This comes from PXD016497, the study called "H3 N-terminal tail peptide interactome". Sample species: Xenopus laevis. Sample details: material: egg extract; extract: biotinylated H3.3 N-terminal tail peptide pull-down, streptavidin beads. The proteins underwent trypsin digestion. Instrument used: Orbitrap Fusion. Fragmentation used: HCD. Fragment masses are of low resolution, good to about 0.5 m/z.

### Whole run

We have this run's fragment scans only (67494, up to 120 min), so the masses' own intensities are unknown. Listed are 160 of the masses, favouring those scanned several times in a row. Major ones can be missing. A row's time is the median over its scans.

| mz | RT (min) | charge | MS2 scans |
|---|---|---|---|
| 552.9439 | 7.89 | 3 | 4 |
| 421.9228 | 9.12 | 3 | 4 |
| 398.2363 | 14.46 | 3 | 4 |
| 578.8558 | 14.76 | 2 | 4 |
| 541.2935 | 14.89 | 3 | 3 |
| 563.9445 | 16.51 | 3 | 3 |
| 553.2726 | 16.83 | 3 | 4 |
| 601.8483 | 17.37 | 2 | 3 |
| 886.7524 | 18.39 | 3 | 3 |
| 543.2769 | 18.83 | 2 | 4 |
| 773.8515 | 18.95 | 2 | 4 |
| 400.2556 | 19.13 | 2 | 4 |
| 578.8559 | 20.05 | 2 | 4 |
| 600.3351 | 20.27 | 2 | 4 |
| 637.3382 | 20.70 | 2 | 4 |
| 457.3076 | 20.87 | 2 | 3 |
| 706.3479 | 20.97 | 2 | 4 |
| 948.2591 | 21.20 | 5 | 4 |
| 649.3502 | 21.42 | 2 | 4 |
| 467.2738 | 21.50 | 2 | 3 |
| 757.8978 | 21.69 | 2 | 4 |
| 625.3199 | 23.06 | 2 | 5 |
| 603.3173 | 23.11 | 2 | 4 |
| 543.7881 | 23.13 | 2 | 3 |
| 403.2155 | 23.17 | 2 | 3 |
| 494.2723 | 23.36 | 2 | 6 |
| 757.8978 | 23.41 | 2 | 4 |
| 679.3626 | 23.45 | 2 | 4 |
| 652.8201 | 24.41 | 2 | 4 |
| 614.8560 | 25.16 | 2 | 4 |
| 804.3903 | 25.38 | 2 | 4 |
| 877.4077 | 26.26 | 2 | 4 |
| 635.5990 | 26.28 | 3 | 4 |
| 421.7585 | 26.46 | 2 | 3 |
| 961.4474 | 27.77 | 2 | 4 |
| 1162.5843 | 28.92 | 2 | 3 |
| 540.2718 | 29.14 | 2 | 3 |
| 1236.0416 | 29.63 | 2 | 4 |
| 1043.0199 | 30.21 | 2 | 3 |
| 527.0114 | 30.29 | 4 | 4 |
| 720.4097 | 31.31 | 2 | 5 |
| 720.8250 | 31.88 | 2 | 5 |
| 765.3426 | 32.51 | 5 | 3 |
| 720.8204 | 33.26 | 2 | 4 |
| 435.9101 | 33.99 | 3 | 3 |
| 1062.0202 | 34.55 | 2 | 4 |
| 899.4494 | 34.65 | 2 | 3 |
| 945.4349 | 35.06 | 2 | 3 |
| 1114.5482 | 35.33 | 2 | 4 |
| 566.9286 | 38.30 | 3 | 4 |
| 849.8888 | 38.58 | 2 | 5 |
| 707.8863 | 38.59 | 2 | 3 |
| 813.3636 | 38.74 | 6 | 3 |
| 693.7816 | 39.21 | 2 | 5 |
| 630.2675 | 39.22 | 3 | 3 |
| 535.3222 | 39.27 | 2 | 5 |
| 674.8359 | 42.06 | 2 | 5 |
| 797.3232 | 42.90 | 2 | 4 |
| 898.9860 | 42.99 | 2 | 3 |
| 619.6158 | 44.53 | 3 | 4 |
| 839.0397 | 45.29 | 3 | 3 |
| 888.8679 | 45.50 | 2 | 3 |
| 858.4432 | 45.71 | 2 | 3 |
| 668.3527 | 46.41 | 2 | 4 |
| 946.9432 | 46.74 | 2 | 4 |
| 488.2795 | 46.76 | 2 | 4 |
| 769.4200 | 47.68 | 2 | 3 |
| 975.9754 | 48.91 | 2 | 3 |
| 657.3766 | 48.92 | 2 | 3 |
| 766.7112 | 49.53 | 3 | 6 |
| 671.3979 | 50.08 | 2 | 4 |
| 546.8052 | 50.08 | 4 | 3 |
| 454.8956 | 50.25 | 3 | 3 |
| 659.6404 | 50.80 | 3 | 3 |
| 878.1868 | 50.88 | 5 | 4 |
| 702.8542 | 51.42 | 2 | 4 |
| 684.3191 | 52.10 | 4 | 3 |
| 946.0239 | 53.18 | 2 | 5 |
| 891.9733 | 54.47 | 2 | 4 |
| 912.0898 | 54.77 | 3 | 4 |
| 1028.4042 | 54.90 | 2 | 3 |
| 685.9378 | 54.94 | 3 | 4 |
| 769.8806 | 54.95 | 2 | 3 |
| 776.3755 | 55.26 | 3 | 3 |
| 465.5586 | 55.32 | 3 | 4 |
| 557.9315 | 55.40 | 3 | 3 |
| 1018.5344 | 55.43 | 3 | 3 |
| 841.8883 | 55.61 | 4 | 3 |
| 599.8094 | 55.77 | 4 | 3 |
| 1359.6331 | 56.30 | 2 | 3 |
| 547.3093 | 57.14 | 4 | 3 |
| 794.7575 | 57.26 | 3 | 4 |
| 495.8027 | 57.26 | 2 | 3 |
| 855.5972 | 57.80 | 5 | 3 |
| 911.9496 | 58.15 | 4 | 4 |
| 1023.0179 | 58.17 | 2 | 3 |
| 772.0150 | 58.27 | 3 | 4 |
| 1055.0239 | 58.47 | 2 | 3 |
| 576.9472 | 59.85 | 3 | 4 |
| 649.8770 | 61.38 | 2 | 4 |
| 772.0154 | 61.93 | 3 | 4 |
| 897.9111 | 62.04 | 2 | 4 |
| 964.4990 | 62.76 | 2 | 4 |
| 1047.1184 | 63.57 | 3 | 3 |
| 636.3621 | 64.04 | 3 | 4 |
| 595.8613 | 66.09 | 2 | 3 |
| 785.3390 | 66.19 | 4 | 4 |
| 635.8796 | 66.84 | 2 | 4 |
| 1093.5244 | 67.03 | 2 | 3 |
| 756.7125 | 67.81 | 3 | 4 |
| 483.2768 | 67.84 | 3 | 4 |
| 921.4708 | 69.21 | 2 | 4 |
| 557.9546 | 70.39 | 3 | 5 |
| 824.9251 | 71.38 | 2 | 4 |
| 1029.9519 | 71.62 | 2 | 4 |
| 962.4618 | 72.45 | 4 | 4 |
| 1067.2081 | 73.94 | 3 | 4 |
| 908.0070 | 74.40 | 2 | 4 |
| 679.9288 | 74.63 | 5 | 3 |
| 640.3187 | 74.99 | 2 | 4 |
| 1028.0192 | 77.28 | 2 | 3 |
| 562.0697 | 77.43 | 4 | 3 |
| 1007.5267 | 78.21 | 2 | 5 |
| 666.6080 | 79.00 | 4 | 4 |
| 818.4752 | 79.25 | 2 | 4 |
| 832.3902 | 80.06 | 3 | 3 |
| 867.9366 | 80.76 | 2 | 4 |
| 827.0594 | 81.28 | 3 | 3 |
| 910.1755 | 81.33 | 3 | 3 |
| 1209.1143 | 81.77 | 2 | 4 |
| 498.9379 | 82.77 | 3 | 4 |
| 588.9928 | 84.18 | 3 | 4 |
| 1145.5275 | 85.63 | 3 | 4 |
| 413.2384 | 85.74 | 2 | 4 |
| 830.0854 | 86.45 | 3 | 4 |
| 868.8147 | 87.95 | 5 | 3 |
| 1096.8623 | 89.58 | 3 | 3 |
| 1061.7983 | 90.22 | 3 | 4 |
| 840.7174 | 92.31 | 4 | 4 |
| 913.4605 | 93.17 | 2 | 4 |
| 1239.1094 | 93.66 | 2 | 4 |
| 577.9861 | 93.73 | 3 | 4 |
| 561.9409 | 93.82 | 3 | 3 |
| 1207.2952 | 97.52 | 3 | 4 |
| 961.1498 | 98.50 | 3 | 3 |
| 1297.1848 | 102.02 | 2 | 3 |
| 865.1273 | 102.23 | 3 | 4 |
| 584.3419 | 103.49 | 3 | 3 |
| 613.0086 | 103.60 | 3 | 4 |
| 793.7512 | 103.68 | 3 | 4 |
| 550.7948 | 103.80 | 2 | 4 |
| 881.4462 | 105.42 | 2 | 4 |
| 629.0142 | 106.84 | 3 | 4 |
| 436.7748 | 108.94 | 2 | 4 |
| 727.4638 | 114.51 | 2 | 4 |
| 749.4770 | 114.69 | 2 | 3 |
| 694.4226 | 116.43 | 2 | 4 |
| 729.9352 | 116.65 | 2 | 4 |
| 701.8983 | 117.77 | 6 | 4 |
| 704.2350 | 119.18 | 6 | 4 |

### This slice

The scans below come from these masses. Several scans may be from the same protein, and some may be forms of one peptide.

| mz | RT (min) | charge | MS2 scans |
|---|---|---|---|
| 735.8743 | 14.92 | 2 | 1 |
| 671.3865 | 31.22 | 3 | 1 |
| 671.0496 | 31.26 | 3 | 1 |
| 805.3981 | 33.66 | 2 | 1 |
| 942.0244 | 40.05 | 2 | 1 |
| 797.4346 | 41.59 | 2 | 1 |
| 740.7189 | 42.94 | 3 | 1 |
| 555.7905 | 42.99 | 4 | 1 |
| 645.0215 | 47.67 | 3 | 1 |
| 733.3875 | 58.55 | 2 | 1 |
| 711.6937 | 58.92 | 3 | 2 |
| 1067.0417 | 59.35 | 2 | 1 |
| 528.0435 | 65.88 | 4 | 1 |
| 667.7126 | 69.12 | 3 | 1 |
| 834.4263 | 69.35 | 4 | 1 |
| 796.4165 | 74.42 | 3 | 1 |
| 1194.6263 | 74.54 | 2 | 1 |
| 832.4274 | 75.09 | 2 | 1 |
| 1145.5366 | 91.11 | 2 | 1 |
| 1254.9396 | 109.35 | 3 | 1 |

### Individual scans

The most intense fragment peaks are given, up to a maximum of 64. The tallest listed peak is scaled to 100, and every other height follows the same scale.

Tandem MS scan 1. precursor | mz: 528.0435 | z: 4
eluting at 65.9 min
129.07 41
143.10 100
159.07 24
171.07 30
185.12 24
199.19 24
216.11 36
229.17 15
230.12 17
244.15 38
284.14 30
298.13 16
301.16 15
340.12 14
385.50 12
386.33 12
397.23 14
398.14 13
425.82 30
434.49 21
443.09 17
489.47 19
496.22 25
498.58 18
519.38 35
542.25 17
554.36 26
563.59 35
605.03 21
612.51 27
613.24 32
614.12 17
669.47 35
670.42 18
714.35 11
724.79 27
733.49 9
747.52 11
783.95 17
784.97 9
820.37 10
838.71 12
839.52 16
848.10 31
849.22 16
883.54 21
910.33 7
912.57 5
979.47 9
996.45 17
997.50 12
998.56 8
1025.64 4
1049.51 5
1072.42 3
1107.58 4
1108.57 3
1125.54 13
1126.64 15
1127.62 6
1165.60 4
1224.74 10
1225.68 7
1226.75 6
Interpreted peaks: 284.14 y2 +HK, 397.23 y3 +L, 199.19 y3++, 496.22 y4 +V, 298.13 y5++ +V, 996.45 y9, 1125.54 y10 +E, 563.59 y10++, 1224.74 y11 +V, 613.24 y11++, 669.47 y12++ +L, 733.49 y13++ +Q, 489.47 y13+++, 783.95 y14++ +T, 848.10 y16++ +GA, 171.07 b2 +AV, 542.25 b6, 129.07 y1-H2O, 820.37 y7-H2O, 979.47 y9-NH3, 1107.58 y10-H2O, 554.36 y10-H2O++, 143.10 a2, 159.07 Imm-W, 997.50 y9 iso1, 1225.68 y11 iso1
Likeliest peptide: AVGWGATQLVESADKVVLHK isolated at M+1 (prob. 99%)
Protein: Huntingtin-interacting protein 1-related protein (XELAEV_18010617mg, A0A974DUG8)

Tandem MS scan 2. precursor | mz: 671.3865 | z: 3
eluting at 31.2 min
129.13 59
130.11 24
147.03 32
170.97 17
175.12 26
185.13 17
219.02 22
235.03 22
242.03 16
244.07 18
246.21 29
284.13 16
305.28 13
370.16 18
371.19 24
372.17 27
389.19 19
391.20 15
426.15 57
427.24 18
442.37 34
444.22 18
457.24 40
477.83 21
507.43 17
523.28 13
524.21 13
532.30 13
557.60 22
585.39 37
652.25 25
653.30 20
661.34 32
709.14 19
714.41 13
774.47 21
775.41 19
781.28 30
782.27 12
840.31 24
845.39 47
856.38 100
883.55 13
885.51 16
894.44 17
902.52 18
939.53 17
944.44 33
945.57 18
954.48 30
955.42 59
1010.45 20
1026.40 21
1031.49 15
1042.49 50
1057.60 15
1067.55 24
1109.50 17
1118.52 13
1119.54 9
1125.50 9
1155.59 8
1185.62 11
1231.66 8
Interpreted peaks: 147.03 y1 +K, 246.21 y2 +V, 714.41 y6, 845.39 y7 +M, 944.44 y8 +V, 1057.60 y9 +I, 1185.62 y11 +GA, 885.51 y16++, 242.03 b2 +KL, 370.16 b3 +Q, 442.37 b8++, 954.48 b9 +A, 477.83 b9++, 1067.55 b10 +I, 129.13 y1-H2O, 457.24 y4 or b4, 585.39 y5 or b5, 883.55 b8 or b16++, 945.57 y8 iso1
Likeliest peptide: KLQSQLQGAIVMEKPNVK isolated at M+1 (prob. 99%)
Protein: vesicle-fusing ATPase (vps4b.L, Q6DJK7)

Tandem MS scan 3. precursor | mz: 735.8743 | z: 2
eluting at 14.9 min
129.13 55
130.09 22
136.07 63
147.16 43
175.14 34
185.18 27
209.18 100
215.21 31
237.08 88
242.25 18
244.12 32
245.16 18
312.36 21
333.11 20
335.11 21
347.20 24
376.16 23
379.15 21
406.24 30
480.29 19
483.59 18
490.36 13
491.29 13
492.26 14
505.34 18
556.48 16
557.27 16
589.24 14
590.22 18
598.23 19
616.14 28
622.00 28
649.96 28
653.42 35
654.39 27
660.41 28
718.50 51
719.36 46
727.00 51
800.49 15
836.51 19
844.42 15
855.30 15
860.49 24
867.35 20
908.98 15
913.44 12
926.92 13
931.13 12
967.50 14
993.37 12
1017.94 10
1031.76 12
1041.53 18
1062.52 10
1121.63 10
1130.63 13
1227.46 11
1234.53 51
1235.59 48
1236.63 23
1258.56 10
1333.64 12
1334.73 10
Interpreted peaks: 147.16 y1 +K, 335.11 y3 +ST, 406.24 y4 +A, 505.34 y5 +V, 718.50 y7 +NV, 860.49 y9 +AA, 1234.53 y12 +NEM, 1333.64 y13 +V, 237.08 b2 +HV, 480.29 b4 +NE, 867.35 b8, 129.13 y1-H2O, 333.11 b3-H2O, 209.18 a2, 727.00 parent-H2O++, 1235.59 y12 iso1, 1334.73 y13 iso1
Likeliest peptide: HVNEMAANVVASTK (prob. 99%)
Protein: Huntingtin-interacting protein 1-related protein (XELAEV_18010617mg, A0A974DUG8)

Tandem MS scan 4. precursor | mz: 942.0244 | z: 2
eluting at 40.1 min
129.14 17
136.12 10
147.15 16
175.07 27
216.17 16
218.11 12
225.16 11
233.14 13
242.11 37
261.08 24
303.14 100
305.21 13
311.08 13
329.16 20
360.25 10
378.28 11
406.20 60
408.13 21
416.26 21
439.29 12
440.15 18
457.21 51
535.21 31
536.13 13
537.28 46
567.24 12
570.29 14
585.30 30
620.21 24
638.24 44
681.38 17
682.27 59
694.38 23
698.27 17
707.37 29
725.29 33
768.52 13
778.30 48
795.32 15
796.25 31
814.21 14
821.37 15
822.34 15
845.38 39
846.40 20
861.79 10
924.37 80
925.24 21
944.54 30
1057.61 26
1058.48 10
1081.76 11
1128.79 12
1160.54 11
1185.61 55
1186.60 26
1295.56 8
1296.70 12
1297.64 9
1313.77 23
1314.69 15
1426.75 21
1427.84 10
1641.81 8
Interpreted peaks: 147.15 y1 +K, 360.25 y3 +NV, 585.30 y5 +KP, 845.38 y7 +ME, 944.54 y8 +V, 1057.61 y9 +I, 1185.61 y11 +GA, 1313.77 y12 +Q, 778.30 y14++ +QL, 1641.81 y15 +S, 821.37 y15++, 242.11 b2 +LQ, 329.16 b3 +S, 570.29 b5 +QL, 698.27 b6 +Q, 129.14 y1-H2O, 567.24 y5-H2O, 1296.70 y12-NH3, 225.16 b2-NH3, 311.08 b3-H2O, 440.15 b4-NH3, 681.38 b6-NH3, 439.29 b4-H2O or y4-H2O, 457.21 y4 or b4, 1426.75 y13 or b13, 846.40 y7 iso1, 1058.48 y9 iso1, 1186.60 y11 iso1, 1297.64 y12-NH3 iso1, 1314.69 y12 iso1
Likeliest peptide: LQSQLQGAIVMEKPNVK (prob. 99%)
Protein: vesicle-fusing ATPase (vps4b.L, Q6DJK7)

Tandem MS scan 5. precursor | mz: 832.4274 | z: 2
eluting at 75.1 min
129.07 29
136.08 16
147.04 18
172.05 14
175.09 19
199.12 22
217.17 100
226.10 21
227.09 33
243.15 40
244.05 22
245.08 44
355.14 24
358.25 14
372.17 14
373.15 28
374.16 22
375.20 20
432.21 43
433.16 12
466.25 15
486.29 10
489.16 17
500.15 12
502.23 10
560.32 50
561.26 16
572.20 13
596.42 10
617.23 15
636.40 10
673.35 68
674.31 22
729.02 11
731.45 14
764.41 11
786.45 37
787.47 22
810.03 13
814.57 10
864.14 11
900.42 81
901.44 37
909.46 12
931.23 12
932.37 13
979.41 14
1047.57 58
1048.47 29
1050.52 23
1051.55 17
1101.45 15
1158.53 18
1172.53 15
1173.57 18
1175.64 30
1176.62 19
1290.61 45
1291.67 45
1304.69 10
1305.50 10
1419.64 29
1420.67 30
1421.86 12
Interpreted peaks: 175.09 y1 +R, 375.20 y3 +TV, 432.21 y4 +G, 560.32 y5 +Q, 673.35 y6 +I, 786.45 y7 +I, 900.42 y8 +N, 1047.57 y9 +F, 1175.64 y10 +Q, 1290.61 y11 +D, 1419.64 y12 +E, 245.08 b2 +ML, 374.16 b3 +E, 489.16 b4 +D, 617.23 b5 +Q, 764.41 b6 +F, 358.25 y3-NH3, 1158.53 y10-NH3, 227.09 b2-H2O, 217.17 a2, 433.16 y4 iso1, 561.26 y5 iso1, 674.31 y6 iso1, 787.47 y7 iso1, 901.44 y8 iso1, 1048.47 y9 iso1, 1176.62 y10 iso1, 1291.67 y11 iso1, 1420.67 y12 iso1
Likeliest peptide: MLEDQFNIIQGTVR (prob. 99%)
Protein: a variant or close relative of Huntingtin-interacting protein 1-related protein (XELAEV_18010617mg, A0A974DUG8)

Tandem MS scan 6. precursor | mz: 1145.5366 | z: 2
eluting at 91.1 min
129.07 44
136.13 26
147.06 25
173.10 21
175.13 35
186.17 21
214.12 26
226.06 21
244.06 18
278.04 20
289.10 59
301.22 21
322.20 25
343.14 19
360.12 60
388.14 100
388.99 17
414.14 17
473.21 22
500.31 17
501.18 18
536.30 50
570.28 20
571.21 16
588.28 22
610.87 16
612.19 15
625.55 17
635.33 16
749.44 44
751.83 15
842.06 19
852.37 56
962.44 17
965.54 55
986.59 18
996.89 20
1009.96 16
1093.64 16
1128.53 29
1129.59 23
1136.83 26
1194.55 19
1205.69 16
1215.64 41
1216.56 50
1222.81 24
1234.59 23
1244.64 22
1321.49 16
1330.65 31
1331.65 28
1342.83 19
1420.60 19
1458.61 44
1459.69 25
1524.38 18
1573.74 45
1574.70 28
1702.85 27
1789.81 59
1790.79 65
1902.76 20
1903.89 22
Interpreted peaks: 175.13 y1 +R, 322.20 y2 +F, 536.30 y4 +TL, 635.33 y5 +V, 749.44 y6 +N, 852.37 y7 +C, 965.54 y8 +L, 1128.53 y9 +Y, 1215.64 y10 +S, 1330.65 y11 +D, 1458.61 y12 +Q, 1573.74 y13 +D, 1702.85 y14 +E, 1789.81 y15 +S, 1902.76 y16 +L, 289.10 b3 +SSN, 388.14 b4 +V, 501.18 b5 +L, 588.28 b6 +S, 570.28 b6-H2O, 1420.60 b13-H2O, 147.06 a2, 360.12 a4, 473.21 a5, 1136.83 parent-H2O++, 136.13 Imm-Y, 388.99 b4 iso1, 1129.59 y9 iso1, 1331.65 y11 iso1, 1459.69 y12 iso1, 1574.70 y13 iso1, 1790.79 y15 iso1, 1903.89 y16 iso1
Likeliest peptide: SSNVLSEDQDSYLCNVTLFR (prob. 99%)
Protein: V-type proton ATPase subunit C 1 (atp6v1c1, Q5XH14)

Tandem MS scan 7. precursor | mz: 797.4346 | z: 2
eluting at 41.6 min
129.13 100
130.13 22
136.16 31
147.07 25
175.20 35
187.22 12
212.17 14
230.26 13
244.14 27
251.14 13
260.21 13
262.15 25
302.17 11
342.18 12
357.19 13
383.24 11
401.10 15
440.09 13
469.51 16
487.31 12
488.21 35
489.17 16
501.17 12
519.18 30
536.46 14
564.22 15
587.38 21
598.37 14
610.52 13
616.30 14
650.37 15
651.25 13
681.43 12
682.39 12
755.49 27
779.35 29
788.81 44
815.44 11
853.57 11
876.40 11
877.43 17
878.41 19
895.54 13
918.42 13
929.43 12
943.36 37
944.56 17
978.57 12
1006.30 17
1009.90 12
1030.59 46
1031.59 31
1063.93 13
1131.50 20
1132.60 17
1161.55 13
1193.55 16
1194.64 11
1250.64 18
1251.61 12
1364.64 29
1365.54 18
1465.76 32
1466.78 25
Interpreted peaks: 175.20 y1 +R, 587.38 y5, 815.44 y7 +DI, 943.36 y9 +GA, 1030.59 y10 +S, 1193.55 y11 +Y, 1250.64 y12 +G, 1364.64 y13 +N, 1465.76 y14 +T, 230.26 b2 +KT, 401.10 b4 +NG, 564.22 b5 +Y, 779.35 b8 +SGA, 212.17 b2-H2O, 383.24 b4-H2O, 876.40 b9-H2O, 877.43 b9-NH3, 788.81 parent-H2O++, 136.16 Imm-Y, 944.56 y9 iso1, 1031.59 y10 iso1, 1194.64 y11 iso1, 1251.61 y12 iso1, 1365.54 y13 iso1, 1466.78 y14 iso1
Likeliest peptide: KTNGYSGADISIIVR (prob. 99%)
Protein: vesicle-fusing ATPase (vps4b.L, Q6DJK7)

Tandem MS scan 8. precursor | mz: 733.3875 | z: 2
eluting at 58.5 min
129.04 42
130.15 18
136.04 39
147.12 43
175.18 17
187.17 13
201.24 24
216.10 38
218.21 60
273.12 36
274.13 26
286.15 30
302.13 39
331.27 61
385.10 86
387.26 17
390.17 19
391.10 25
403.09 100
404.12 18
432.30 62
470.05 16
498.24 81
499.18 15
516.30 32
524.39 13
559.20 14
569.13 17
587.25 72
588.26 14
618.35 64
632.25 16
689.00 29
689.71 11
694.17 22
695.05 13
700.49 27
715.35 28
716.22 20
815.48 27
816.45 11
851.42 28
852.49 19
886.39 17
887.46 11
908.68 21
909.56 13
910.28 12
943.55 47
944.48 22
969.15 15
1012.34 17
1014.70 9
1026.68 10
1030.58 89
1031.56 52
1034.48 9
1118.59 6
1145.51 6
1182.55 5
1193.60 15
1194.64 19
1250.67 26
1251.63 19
Compared with scan 7, the neutral mass is about 128.09 Da lighter. Shared peaks include that scan's y1, y5, y7, y9, y10, y11 and y12. Moved by the same mass: scan 7's b4 to 273.12 (b3 here).
Interpreted peaks: 175.18 y1 +R, 387.26 y3 +IV, 587.25 y5 +SI, 700.49 y6 +I, 815.48 y7 +D, 886.39 y8 +A, 943.55 y9 +G, 1030.58 y10 +S, 516.30 y10++, 1193.60 y11 +Y, 1250.67 y12 +G, 216.10 b2 +TN, 273.12 b3 +G, 851.42 a9, 136.04 Imm-Y, 588.26 y5 iso1, 816.45 y7 iso1, 887.46 y8 iso1, 944.48 y9 iso1, 1031.56 y10 iso1, 1251.63 y12 iso1
Likeliest peptide: TNGYSGADISIIVR (prob. 99%)
Protein: vesicle-fusing ATPase (vps4b.L, Q6DJK7)

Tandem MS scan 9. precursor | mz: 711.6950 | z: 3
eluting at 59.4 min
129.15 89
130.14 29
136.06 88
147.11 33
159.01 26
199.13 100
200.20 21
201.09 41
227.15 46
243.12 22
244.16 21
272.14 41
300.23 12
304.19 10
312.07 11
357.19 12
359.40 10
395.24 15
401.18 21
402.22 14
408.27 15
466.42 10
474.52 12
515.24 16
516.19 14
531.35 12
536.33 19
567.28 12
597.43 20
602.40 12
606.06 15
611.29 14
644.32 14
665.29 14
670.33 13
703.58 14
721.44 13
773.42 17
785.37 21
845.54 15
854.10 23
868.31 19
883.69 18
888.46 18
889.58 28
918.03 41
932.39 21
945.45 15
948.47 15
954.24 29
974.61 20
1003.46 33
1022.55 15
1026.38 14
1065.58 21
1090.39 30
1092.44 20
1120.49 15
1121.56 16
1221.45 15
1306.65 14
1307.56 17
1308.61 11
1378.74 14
Interpreted peaks: 147.11 y1 +K, 408.27 y3 +FN, 536.33 y4 +K, 665.29 y5 +E, 1120.49 y9, 1306.65 y11 +GE, 854.10 y15++, 889.58 y16++ +A, 954.24 y17++ +E, 227.15 b2 +LL, 129.15 y1-H2O, 243.12 y2-H2O, 1003.46 y8-H2O, 199.13 a2
Likeliest peptide: LLEAAEEAGEVENIEKFNK (prob. 99%)
Protein: Flap endonuclease 1-B (fen1-b, P70054)

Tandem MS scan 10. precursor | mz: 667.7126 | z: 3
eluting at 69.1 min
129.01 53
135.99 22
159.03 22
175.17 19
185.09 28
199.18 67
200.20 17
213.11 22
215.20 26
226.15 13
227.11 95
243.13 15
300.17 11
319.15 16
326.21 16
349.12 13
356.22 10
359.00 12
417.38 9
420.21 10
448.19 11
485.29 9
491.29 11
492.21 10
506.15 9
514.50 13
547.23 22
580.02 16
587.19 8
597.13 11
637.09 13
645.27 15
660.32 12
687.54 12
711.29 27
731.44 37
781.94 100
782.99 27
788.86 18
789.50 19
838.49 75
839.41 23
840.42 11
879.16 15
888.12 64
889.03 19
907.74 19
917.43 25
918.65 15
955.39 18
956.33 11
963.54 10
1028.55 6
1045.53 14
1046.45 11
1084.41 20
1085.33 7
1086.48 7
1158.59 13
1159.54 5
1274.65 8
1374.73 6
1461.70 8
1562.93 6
Interpreted peaks: 175.17 y1 +R, 319.15 y3 +SG, 448.19 y4 +E, 547.23 y5 +V, 660.32 y6 +I, 789.50 y7 +E, 917.43 y8 +K, 1045.53 y9 +Q, 1158.59 y10 +L, 580.02 y10++, 637.09 y11++ +D, 1374.73 y12 +T, 1461.70 y13 +S, 731.44 y13++, 1562.93 y14 +T, 781.94 y14++, 838.49 y15++ +I, 888.12 y16++ +V, 227.11 b2 +LL, 326.21 b3 +V, 1084.41 b10, 1028.55 y9-NH3, 879.16 y16-H2O++, 199.18 a2, 1046.45 y9 iso1, 1085.33 b10 iso1, 1159.54 y10 iso1
Likeliest peptide: LLVITSTDLQKEIVESGR (prob. 99%)
Protein: Huntingtin-interacting protein 1-related protein (XELAEV_18010617mg, A0A974DUG8)

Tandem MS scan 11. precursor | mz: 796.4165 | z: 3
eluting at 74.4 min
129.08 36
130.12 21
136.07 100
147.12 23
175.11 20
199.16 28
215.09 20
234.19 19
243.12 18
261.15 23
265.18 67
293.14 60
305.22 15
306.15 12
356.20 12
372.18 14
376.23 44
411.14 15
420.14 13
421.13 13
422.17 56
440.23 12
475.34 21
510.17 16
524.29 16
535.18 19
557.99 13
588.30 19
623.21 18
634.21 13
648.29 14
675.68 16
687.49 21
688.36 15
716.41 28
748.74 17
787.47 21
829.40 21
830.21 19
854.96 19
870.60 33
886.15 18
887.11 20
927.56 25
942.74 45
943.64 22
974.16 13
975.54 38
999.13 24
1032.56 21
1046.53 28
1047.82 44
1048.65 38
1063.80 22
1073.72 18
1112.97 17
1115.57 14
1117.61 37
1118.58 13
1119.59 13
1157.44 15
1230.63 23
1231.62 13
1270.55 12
Interpreted peaks: 147.12 y1 +K, 234.19 y2 +S, 305.22 y3 +A, 376.23 y4 +A, 475.34 y5 +V, 588.30 y6 +L, 716.41 y7 +Q, 787.47 y8 +A, 975.54 y10 +ST, 1046.53 y11 +A, 524.29 y11++, 1117.61 y12 +A, 1230.63 y13 +I, 870.60 y18++, 1047.82 y21++ +ELI, 293.14 b2 +YE, 422.17 b3 +E, 535.18 b4 +L, 648.29 b5 +I, 1157.44 b10, 1270.55 b11 +I, 129.08 y1-H2O, 265.18 a2, 136.07 Imm-Y, 1118.58 y12 iso1, 1231.62 y13 iso1
Likeliest peptide: YEELIVGSHEIAASTAQLVAASK (prob. 99%)
Protein: Huntingtin-interacting protein 1-related protein (XELAEV_18010617mg, A0A974DUG8)

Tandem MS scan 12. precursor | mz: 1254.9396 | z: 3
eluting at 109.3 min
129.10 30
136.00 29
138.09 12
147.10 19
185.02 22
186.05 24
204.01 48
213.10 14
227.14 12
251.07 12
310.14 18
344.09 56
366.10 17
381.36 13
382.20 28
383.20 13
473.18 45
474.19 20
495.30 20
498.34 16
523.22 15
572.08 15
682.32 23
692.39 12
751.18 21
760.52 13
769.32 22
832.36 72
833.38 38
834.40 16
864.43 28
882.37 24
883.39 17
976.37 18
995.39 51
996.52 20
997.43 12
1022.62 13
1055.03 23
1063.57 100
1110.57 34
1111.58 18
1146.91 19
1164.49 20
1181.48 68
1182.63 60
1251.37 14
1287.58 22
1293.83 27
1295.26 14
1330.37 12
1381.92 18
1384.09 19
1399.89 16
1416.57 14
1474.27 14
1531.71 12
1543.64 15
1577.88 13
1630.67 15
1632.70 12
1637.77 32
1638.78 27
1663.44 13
Interpreted peaks: 147.10 y1 +K, 310.14 y2 +Y, 473.18 y3 +Y, 832.36 y6 +PYV, 995.39 y7 +Y, 1287.58 y9 +EY, 1543.64 y11 +QQ, 1630.67 y12 +S, 251.07 b2 +HL, 366.10 b3 +D, 227.14 b4++ +S, 682.32 b7 +SAA, 769.32 b8 +S, 882.37 b9 +I, 1181.48 b12 +IDA, 1637.77 b16, 129.10 y1-H2O, 1531.71 y26-H2O++, 751.18 b8-H2O, 864.43 b9-H2O, 498.34 b10++ or y7++, 1384.09 y23++ or b26++, 136.00 Imm-Y, 474.19 y3 iso1, 833.38 y6 iso1, 883.39 b9 iso1, 996.52 y7 iso1, 1182.63 b12 iso1, 1638.78 b16 iso1
Likeliest peptide: HLDSSAASIIDAPMDIPGLNLSQQEYYPYVYYK isolated at M+1 (prob. 75%); or HLDSSAASIIDAPMDIPGLN(+0.98)LSQQEYYPYVYYK (prob. 20%)
The 1 Da shift has two readings: isotope or deamidation.
Protein: V-type proton ATPase subunit C 1 (atp6v1c1, Q5XH14)

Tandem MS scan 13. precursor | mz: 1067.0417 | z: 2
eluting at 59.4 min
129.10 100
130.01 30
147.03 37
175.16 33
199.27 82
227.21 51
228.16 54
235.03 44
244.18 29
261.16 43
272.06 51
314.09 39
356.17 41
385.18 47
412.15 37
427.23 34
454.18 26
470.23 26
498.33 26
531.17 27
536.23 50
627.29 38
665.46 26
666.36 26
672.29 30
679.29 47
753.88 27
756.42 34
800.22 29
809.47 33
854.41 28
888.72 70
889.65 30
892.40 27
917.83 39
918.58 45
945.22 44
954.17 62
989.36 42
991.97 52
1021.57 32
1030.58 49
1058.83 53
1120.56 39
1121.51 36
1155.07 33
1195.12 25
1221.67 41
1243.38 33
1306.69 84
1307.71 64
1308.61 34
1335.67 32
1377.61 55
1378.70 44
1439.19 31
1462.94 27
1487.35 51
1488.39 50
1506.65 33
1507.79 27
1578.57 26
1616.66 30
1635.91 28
The same neutral mass as scan 9, in a different charge state and at about the same time. Shared peaks include scan 9's b2, y1, y4, y5, y9, y11 and y17++.
Interpreted peaks: 147.03 y1 +K, 261.16 y2 +N, 536.23 y4 +KF, 665.46 y5 +E, 892.40 y7 +NI, 1021.57 y8 +E, 1120.56 y9 +V, 1306.69 y11 +GE, 1377.61 y12 +A, 1506.65 y13 +E, 753.88 y13++, 1635.91 y14 +E, 954.17 y17++ +EAA, 227.21 b2 +LL, 356.17 b3 +E, 427.23 b4 +A, 498.33 b5 +A, 627.29 b6 +E, 756.42 b7 +E, 129.10 y1-H2O, 244.18 y2-NH3, 199.27 a2, 470.23 a5, 809.47 b8-H2O or y14-H2O++, 854.41 y15++ or b16-H2O++, 1307.71 y11 iso1, 1378.70 y12 iso1, 1507.79 y13 iso1
Likeliest peptide: LLEAAEEAGEVENIEKFNK (prob. 99%)
Protein: Flap endonuclease 1-B (fen1-b, P70054)

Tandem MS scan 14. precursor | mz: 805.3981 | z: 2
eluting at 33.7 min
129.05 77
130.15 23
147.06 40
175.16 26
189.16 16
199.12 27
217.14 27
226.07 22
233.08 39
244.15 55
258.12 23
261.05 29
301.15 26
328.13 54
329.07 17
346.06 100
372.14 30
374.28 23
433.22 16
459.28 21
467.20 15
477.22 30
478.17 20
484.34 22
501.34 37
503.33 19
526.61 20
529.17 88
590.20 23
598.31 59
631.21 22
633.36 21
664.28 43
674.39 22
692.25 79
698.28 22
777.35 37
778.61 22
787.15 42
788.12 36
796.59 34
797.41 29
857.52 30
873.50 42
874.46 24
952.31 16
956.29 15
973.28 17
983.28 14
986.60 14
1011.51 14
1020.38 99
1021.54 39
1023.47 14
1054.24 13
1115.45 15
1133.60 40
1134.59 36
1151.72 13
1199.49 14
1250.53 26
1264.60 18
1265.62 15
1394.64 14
Interpreted peaks: 147.06 y1 +K, 374.28 y3 +VK, 631.21 y5 +EQ, 873.50 y7 +NQ, 1020.38 y8 +F, 1133.60 y9 +L, 1264.60 y10 +M, 217.14 b2 +DT, 346.06 b3 +E, 477.22 b4 +M, 590.20 b5 +L, 129.05 y1-H2O, 258.12 y2-NH3, 484.34 y4-H2O, 199.12 b2-H2O, 328.13 b3-H2O, 189.16 a2, 796.59 parent-H2O++, 874.46 y7 iso1, 1021.54 y8 iso1, 1134.59 y9 iso1, 1265.62 y10 iso1
Likeliest peptide: DTEMLFNQEQVKK (prob. 99%)
Protein: Huntingtin-interacting protein 1-related protein (XELAEV_18010617mg, A0A974DUG8)

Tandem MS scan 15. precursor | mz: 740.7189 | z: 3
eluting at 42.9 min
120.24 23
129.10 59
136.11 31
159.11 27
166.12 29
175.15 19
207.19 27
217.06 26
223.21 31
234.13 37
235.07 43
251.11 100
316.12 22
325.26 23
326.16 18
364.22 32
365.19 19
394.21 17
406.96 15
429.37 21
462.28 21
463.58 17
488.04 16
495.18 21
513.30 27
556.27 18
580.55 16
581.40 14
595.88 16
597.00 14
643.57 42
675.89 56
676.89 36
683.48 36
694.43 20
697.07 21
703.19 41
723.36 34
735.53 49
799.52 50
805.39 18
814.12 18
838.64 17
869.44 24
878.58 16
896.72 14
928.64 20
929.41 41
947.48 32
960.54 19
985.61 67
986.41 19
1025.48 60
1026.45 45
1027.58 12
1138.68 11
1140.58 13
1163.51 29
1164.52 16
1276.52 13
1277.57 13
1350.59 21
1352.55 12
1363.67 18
Interpreted peaks: 159.11 y3++ +LGK, 735.53 y6 +FRD, 947.48 y8 +PD, 1163.51 y10 +SE, 1276.52 y11 +L, 1363.67 y12 +S, 799.52 y14++ +PH, 929.41 y17++ +GTT, 985.61 y18++ +L, 703.19 y19+++ +H, 251.11 b2 +LH, 364.22 b3 +L, 429.37 b8++, 129.10 y1-H2O, 223.21 a2, 1164.52 y10 iso1
Likeliest peptide: LHLGTTPHSLSEPDFRDLGK (prob. 99%)
Protein: vesicle-fusing ATPase (vps4b.L, Q6DJK7)

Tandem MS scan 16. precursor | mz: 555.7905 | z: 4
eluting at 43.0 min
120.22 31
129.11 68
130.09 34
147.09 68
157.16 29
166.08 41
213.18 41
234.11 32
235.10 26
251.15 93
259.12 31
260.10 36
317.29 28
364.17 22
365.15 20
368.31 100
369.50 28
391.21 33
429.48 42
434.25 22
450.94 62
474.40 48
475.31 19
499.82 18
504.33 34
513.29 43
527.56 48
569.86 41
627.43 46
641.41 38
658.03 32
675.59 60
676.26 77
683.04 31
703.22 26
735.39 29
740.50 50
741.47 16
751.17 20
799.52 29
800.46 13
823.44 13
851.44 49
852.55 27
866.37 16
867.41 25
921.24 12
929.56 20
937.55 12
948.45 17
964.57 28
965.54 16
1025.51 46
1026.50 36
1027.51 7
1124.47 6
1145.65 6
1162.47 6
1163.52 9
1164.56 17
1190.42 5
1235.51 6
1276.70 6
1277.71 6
Same neutral mass as scan 15, in a different charge state and at about the same time. Shared peaks include that scan's b2, b3, b8++, y6, y10, y11, y14++ and y19+++.
Interpreted peaks: 147.09 y1 +K, 317.29 y3 +LG, 735.39 y6 +FRD, 368.31 y6++, 474.40 y8++ +PD, 1163.52 y10 +SE, 1276.70 y11 +L, 751.17 y13++ +HS, 799.52 y14++ +P, 703.22 y19+++, 251.15 b2 +LH, 364.17 b3 +L, 429.48 b8++, 129.11 y1-H2O, 1145.65 y10-H2O, 504.33 b5-H2O, 120.22 Imm-F, 1277.71 y11 iso1
Likeliest peptide: LHLGTTPHSLSEPDFRDLGK (prob. 99%)
Protein: vesicle-fusing ATPase (vps4b.L, Q6DJK7)

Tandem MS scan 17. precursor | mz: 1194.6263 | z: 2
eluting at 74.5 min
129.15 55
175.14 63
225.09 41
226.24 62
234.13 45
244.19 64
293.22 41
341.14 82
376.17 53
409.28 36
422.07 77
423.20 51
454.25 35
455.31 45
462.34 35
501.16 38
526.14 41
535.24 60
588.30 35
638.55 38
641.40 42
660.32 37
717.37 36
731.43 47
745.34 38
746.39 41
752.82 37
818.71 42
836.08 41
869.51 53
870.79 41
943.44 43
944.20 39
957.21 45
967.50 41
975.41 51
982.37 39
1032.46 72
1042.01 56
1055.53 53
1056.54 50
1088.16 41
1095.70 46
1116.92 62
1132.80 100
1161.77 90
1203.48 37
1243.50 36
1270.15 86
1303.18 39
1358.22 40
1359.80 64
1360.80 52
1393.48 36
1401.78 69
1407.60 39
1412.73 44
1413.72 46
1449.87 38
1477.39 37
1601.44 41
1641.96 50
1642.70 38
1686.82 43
Interpreted peaks: 234.13 y2 +SK, 376.17 y4 +AA, 588.30 y6 +LV, 975.41 y10, 1359.80 y14, 293.22 b2 +YE, 422.07 b3 +E, 535.24 b4 +L, 1412.73 b13, 1360.80 y14 iso1, 1413.72 b13 iso1
Likeliest peptide: YEELIVGSHEIAASTAQLVAASK isolated at M+1 (prob. 98%)
Protein: Huntingtin-interacting protein 1-related protein (XELAEV_18010617mg, A0A974DUG8)

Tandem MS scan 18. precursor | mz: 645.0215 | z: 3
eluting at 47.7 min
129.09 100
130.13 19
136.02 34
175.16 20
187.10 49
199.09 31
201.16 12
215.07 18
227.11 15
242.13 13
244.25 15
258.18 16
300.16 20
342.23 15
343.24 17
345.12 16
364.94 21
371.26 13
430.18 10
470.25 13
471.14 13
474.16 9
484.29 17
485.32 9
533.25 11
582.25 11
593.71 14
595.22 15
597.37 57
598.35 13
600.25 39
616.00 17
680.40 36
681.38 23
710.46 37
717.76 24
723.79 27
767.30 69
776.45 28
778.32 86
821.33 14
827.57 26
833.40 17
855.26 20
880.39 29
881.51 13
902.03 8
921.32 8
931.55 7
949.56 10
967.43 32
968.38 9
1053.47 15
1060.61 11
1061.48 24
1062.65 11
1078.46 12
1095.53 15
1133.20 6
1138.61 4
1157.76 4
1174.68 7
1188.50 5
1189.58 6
Interpreted peaks: 680.40 y6, 767.30 y7 +S, 880.39 y8 +L, 967.43 y9 +S, 1095.53 y10 +Q, 258.18 b2 +KE, 371.26 b3 +L, 597.37 b5 +LL, 710.46 b6 +I, 1053.47 b9 +QQS, 129.09 y1-H2O, 345.12 y3-H2O, 474.16 y4-H2O, 1078.46 y10-NH3, 343.24 a3, 484.29 b4 or y9++, 598.35 b5 iso1, 881.51 y8 iso1, 968.38 y9 iso1
Likeliest peptide: KELLLIQQSLSSTEESK (prob. 99%)
Protein: Huntingtin-interacting protein 1-related protein (XELAEV_18010617mg, A0A974DUG8)

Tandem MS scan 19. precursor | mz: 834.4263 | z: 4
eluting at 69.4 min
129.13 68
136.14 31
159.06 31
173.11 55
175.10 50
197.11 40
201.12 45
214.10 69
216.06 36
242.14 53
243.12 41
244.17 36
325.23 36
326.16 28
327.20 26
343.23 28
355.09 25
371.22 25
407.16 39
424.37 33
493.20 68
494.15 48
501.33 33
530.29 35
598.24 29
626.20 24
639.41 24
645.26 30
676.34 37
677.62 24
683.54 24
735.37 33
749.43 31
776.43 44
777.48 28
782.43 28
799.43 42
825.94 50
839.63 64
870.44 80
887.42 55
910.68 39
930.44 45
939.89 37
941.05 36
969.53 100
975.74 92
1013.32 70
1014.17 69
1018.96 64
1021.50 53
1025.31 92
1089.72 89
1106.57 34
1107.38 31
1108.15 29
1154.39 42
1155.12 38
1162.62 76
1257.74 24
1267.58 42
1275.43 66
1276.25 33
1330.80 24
Interpreted peaks: 175.10 y1 +R, 530.29 y4 +QVK, 645.26 y5 +D, 776.43 y6 +M, 598.24 y14+++, 939.89 y15++ +S, 975.74 y16++ +A, 1025.31 y17++ +V, 1089.72 y18++ +E, 1154.39 y19++ +E, 1275.43 y21++ +NQ, 242.14 b2 +QL, 343.23 b3 +T, 1021.50 b18++, 639.41 b6-H2O, 214.10 a2, 1257.74 a11, 777.48 y6 iso1
Likeliest peptide: QLTVSQQNQEEVASIKEQLEFQMDQVKR isolated at M+1 (prob. 98%)
Protein: Huntingtin-interacting protein 1-related protein (XELAEV_18010617mg, A0A974DUG8)

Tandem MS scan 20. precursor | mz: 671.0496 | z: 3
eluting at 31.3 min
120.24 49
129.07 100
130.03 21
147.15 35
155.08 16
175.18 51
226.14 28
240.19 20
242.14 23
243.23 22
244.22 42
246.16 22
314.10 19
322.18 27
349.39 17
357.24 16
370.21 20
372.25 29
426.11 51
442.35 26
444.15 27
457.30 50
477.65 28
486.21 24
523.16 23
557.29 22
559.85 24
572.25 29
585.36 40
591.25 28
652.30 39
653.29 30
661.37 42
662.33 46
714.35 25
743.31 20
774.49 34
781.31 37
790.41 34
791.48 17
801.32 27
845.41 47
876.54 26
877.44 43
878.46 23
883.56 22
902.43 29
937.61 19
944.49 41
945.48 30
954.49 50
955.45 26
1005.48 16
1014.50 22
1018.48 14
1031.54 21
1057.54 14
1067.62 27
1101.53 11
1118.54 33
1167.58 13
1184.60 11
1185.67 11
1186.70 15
Compared with scan 4, this peptide measures about 128.09 Da heavier. The peaks in common include that scan's y1, y7, y8, y9 and y11. Moved by the same mass: that scan's b2 to 370.21 (b3 here).
Interpreted peaks: 147.15 y1 +K, 246.16 y2 +V, 845.41 y7, 944.49 y8 +V, 1057.54 y9 +I, 1185.67 y11 +GA, 242.14 b2 +KL, 370.21 b3 +Q, 883.56 b8, 442.35 b8++, 954.49 b9 +A, 477.65 b9++, 1067.62 b10 +I, 129.07 y1-H2O, 876.54 y16-H2O++, 457.30 y4 or b4, 585.36 y5 or b5, 714.35 y6 or b13++, 945.48 y8 iso1, 955.45 b9 iso1
Likeliest peptide: KLQSQLQGAIVMEKPNVK (prob. 99%)
Protein: vesicle-fusing ATPase (vps4b.L, Q6DJK7)

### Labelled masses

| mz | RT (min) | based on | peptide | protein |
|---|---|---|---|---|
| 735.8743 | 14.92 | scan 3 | HVNEMAANVVASTK | Huntingtin-interacting protein 1-related protein (A0A974DUG8) |
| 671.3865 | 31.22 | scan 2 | KLQSQLQGAIVMEKPNVK isolated at M+1 | vps4b.L |
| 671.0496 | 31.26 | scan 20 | KLQSQLQGAIVMEKPNVK | vps4b.L |
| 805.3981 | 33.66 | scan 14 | DTEMLFNQEQVKK | Huntingtin-interacting protein 1-related protein (A0A974DUG8) |
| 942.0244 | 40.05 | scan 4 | LQSQLQGAIVMEKPNVK | vps4b.L |
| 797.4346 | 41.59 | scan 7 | KTNGYSGADISIIVR | vps4b.L |
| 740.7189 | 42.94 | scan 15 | LHLGTTPHSLSEPDFRDLGK | vps4b.L |
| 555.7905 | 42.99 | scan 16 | LHLGTTPHSLSEPDFRDLGK | vps4b.L |
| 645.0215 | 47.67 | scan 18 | KELLLIQQSLSSTEESK | Huntingtin-interacting protein 1-related protein (A0A974DUG8) |
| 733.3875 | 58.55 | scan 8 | TNGYSGADISIIVR | vps4b.L |
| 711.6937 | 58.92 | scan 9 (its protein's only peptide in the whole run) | LLEAAEEAGEVENIEKFNK | fen1-b (rests on one peptide) |
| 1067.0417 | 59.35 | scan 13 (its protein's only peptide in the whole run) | LLEAAEEAGEVENIEKFNK | fen1-b (rests on one peptide) |
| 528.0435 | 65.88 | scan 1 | AVGWGATQLVESADKVVLHK isolated at M+1 | Huntingtin-interacting protein 1-related protein (A0A974DUG8) |
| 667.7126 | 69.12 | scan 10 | LLVITSTDLQKEIVESGR | Huntingtin-interacting protein 1-related protein (A0A974DUG8) |
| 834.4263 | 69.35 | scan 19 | QLTVSQQNQEEVASIKEQLEFQMDQVKR isolated at M+1 | Huntingtin-interacting protein 1-related protein (A0A974DUG8) |
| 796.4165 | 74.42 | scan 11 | YEELIVGSHEIAASTAQLVAASK | Huntingtin-interacting protein 1-related protein (A0A974DUG8) |
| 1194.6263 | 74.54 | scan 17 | YEELIVGSHEIAASTAQLVAASK isolated at M+1 | Huntingtin-interacting protein 1-related protein (A0A974DUG8) |
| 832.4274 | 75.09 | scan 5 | MLEDQFNIIQGTVR | a variant or close relative of Huntingtin-interacting protein 1-related protein (A0A974DUG8) |
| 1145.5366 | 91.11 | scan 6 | SSNVLSEDQDSYLCNVTLFR | atp6v1c1 |
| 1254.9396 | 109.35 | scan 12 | HLDSSAASIIDAPMDIPGLNLSQQEYYPYVYYK isolated at M+1 (uncertain) | atp6v1c1 |

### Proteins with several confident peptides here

- Scans 1, 3, 5, 10, 11, 14, 17, 18 and 19: 8 peptides of Huntingtin-interacting protein 1-related protein (XELAEV_18010617mg, A0A974DUG8) or of its close relatives.
- Scans 2, 4, 7, 8, 15, 16 and 20: 5 peptides of vesicle-fusing ATPase (vps4b.L, Q6DJK7). These scans cover residues 114-131 and 311-345 of its 443 residues.
- Scans 6 and 12: 2 peptides of V-type proton ATPase subunit C 1 (atp6v1c1, Q5XH14). These scans cover residues 212-231 and 341-373 of its 382 residues.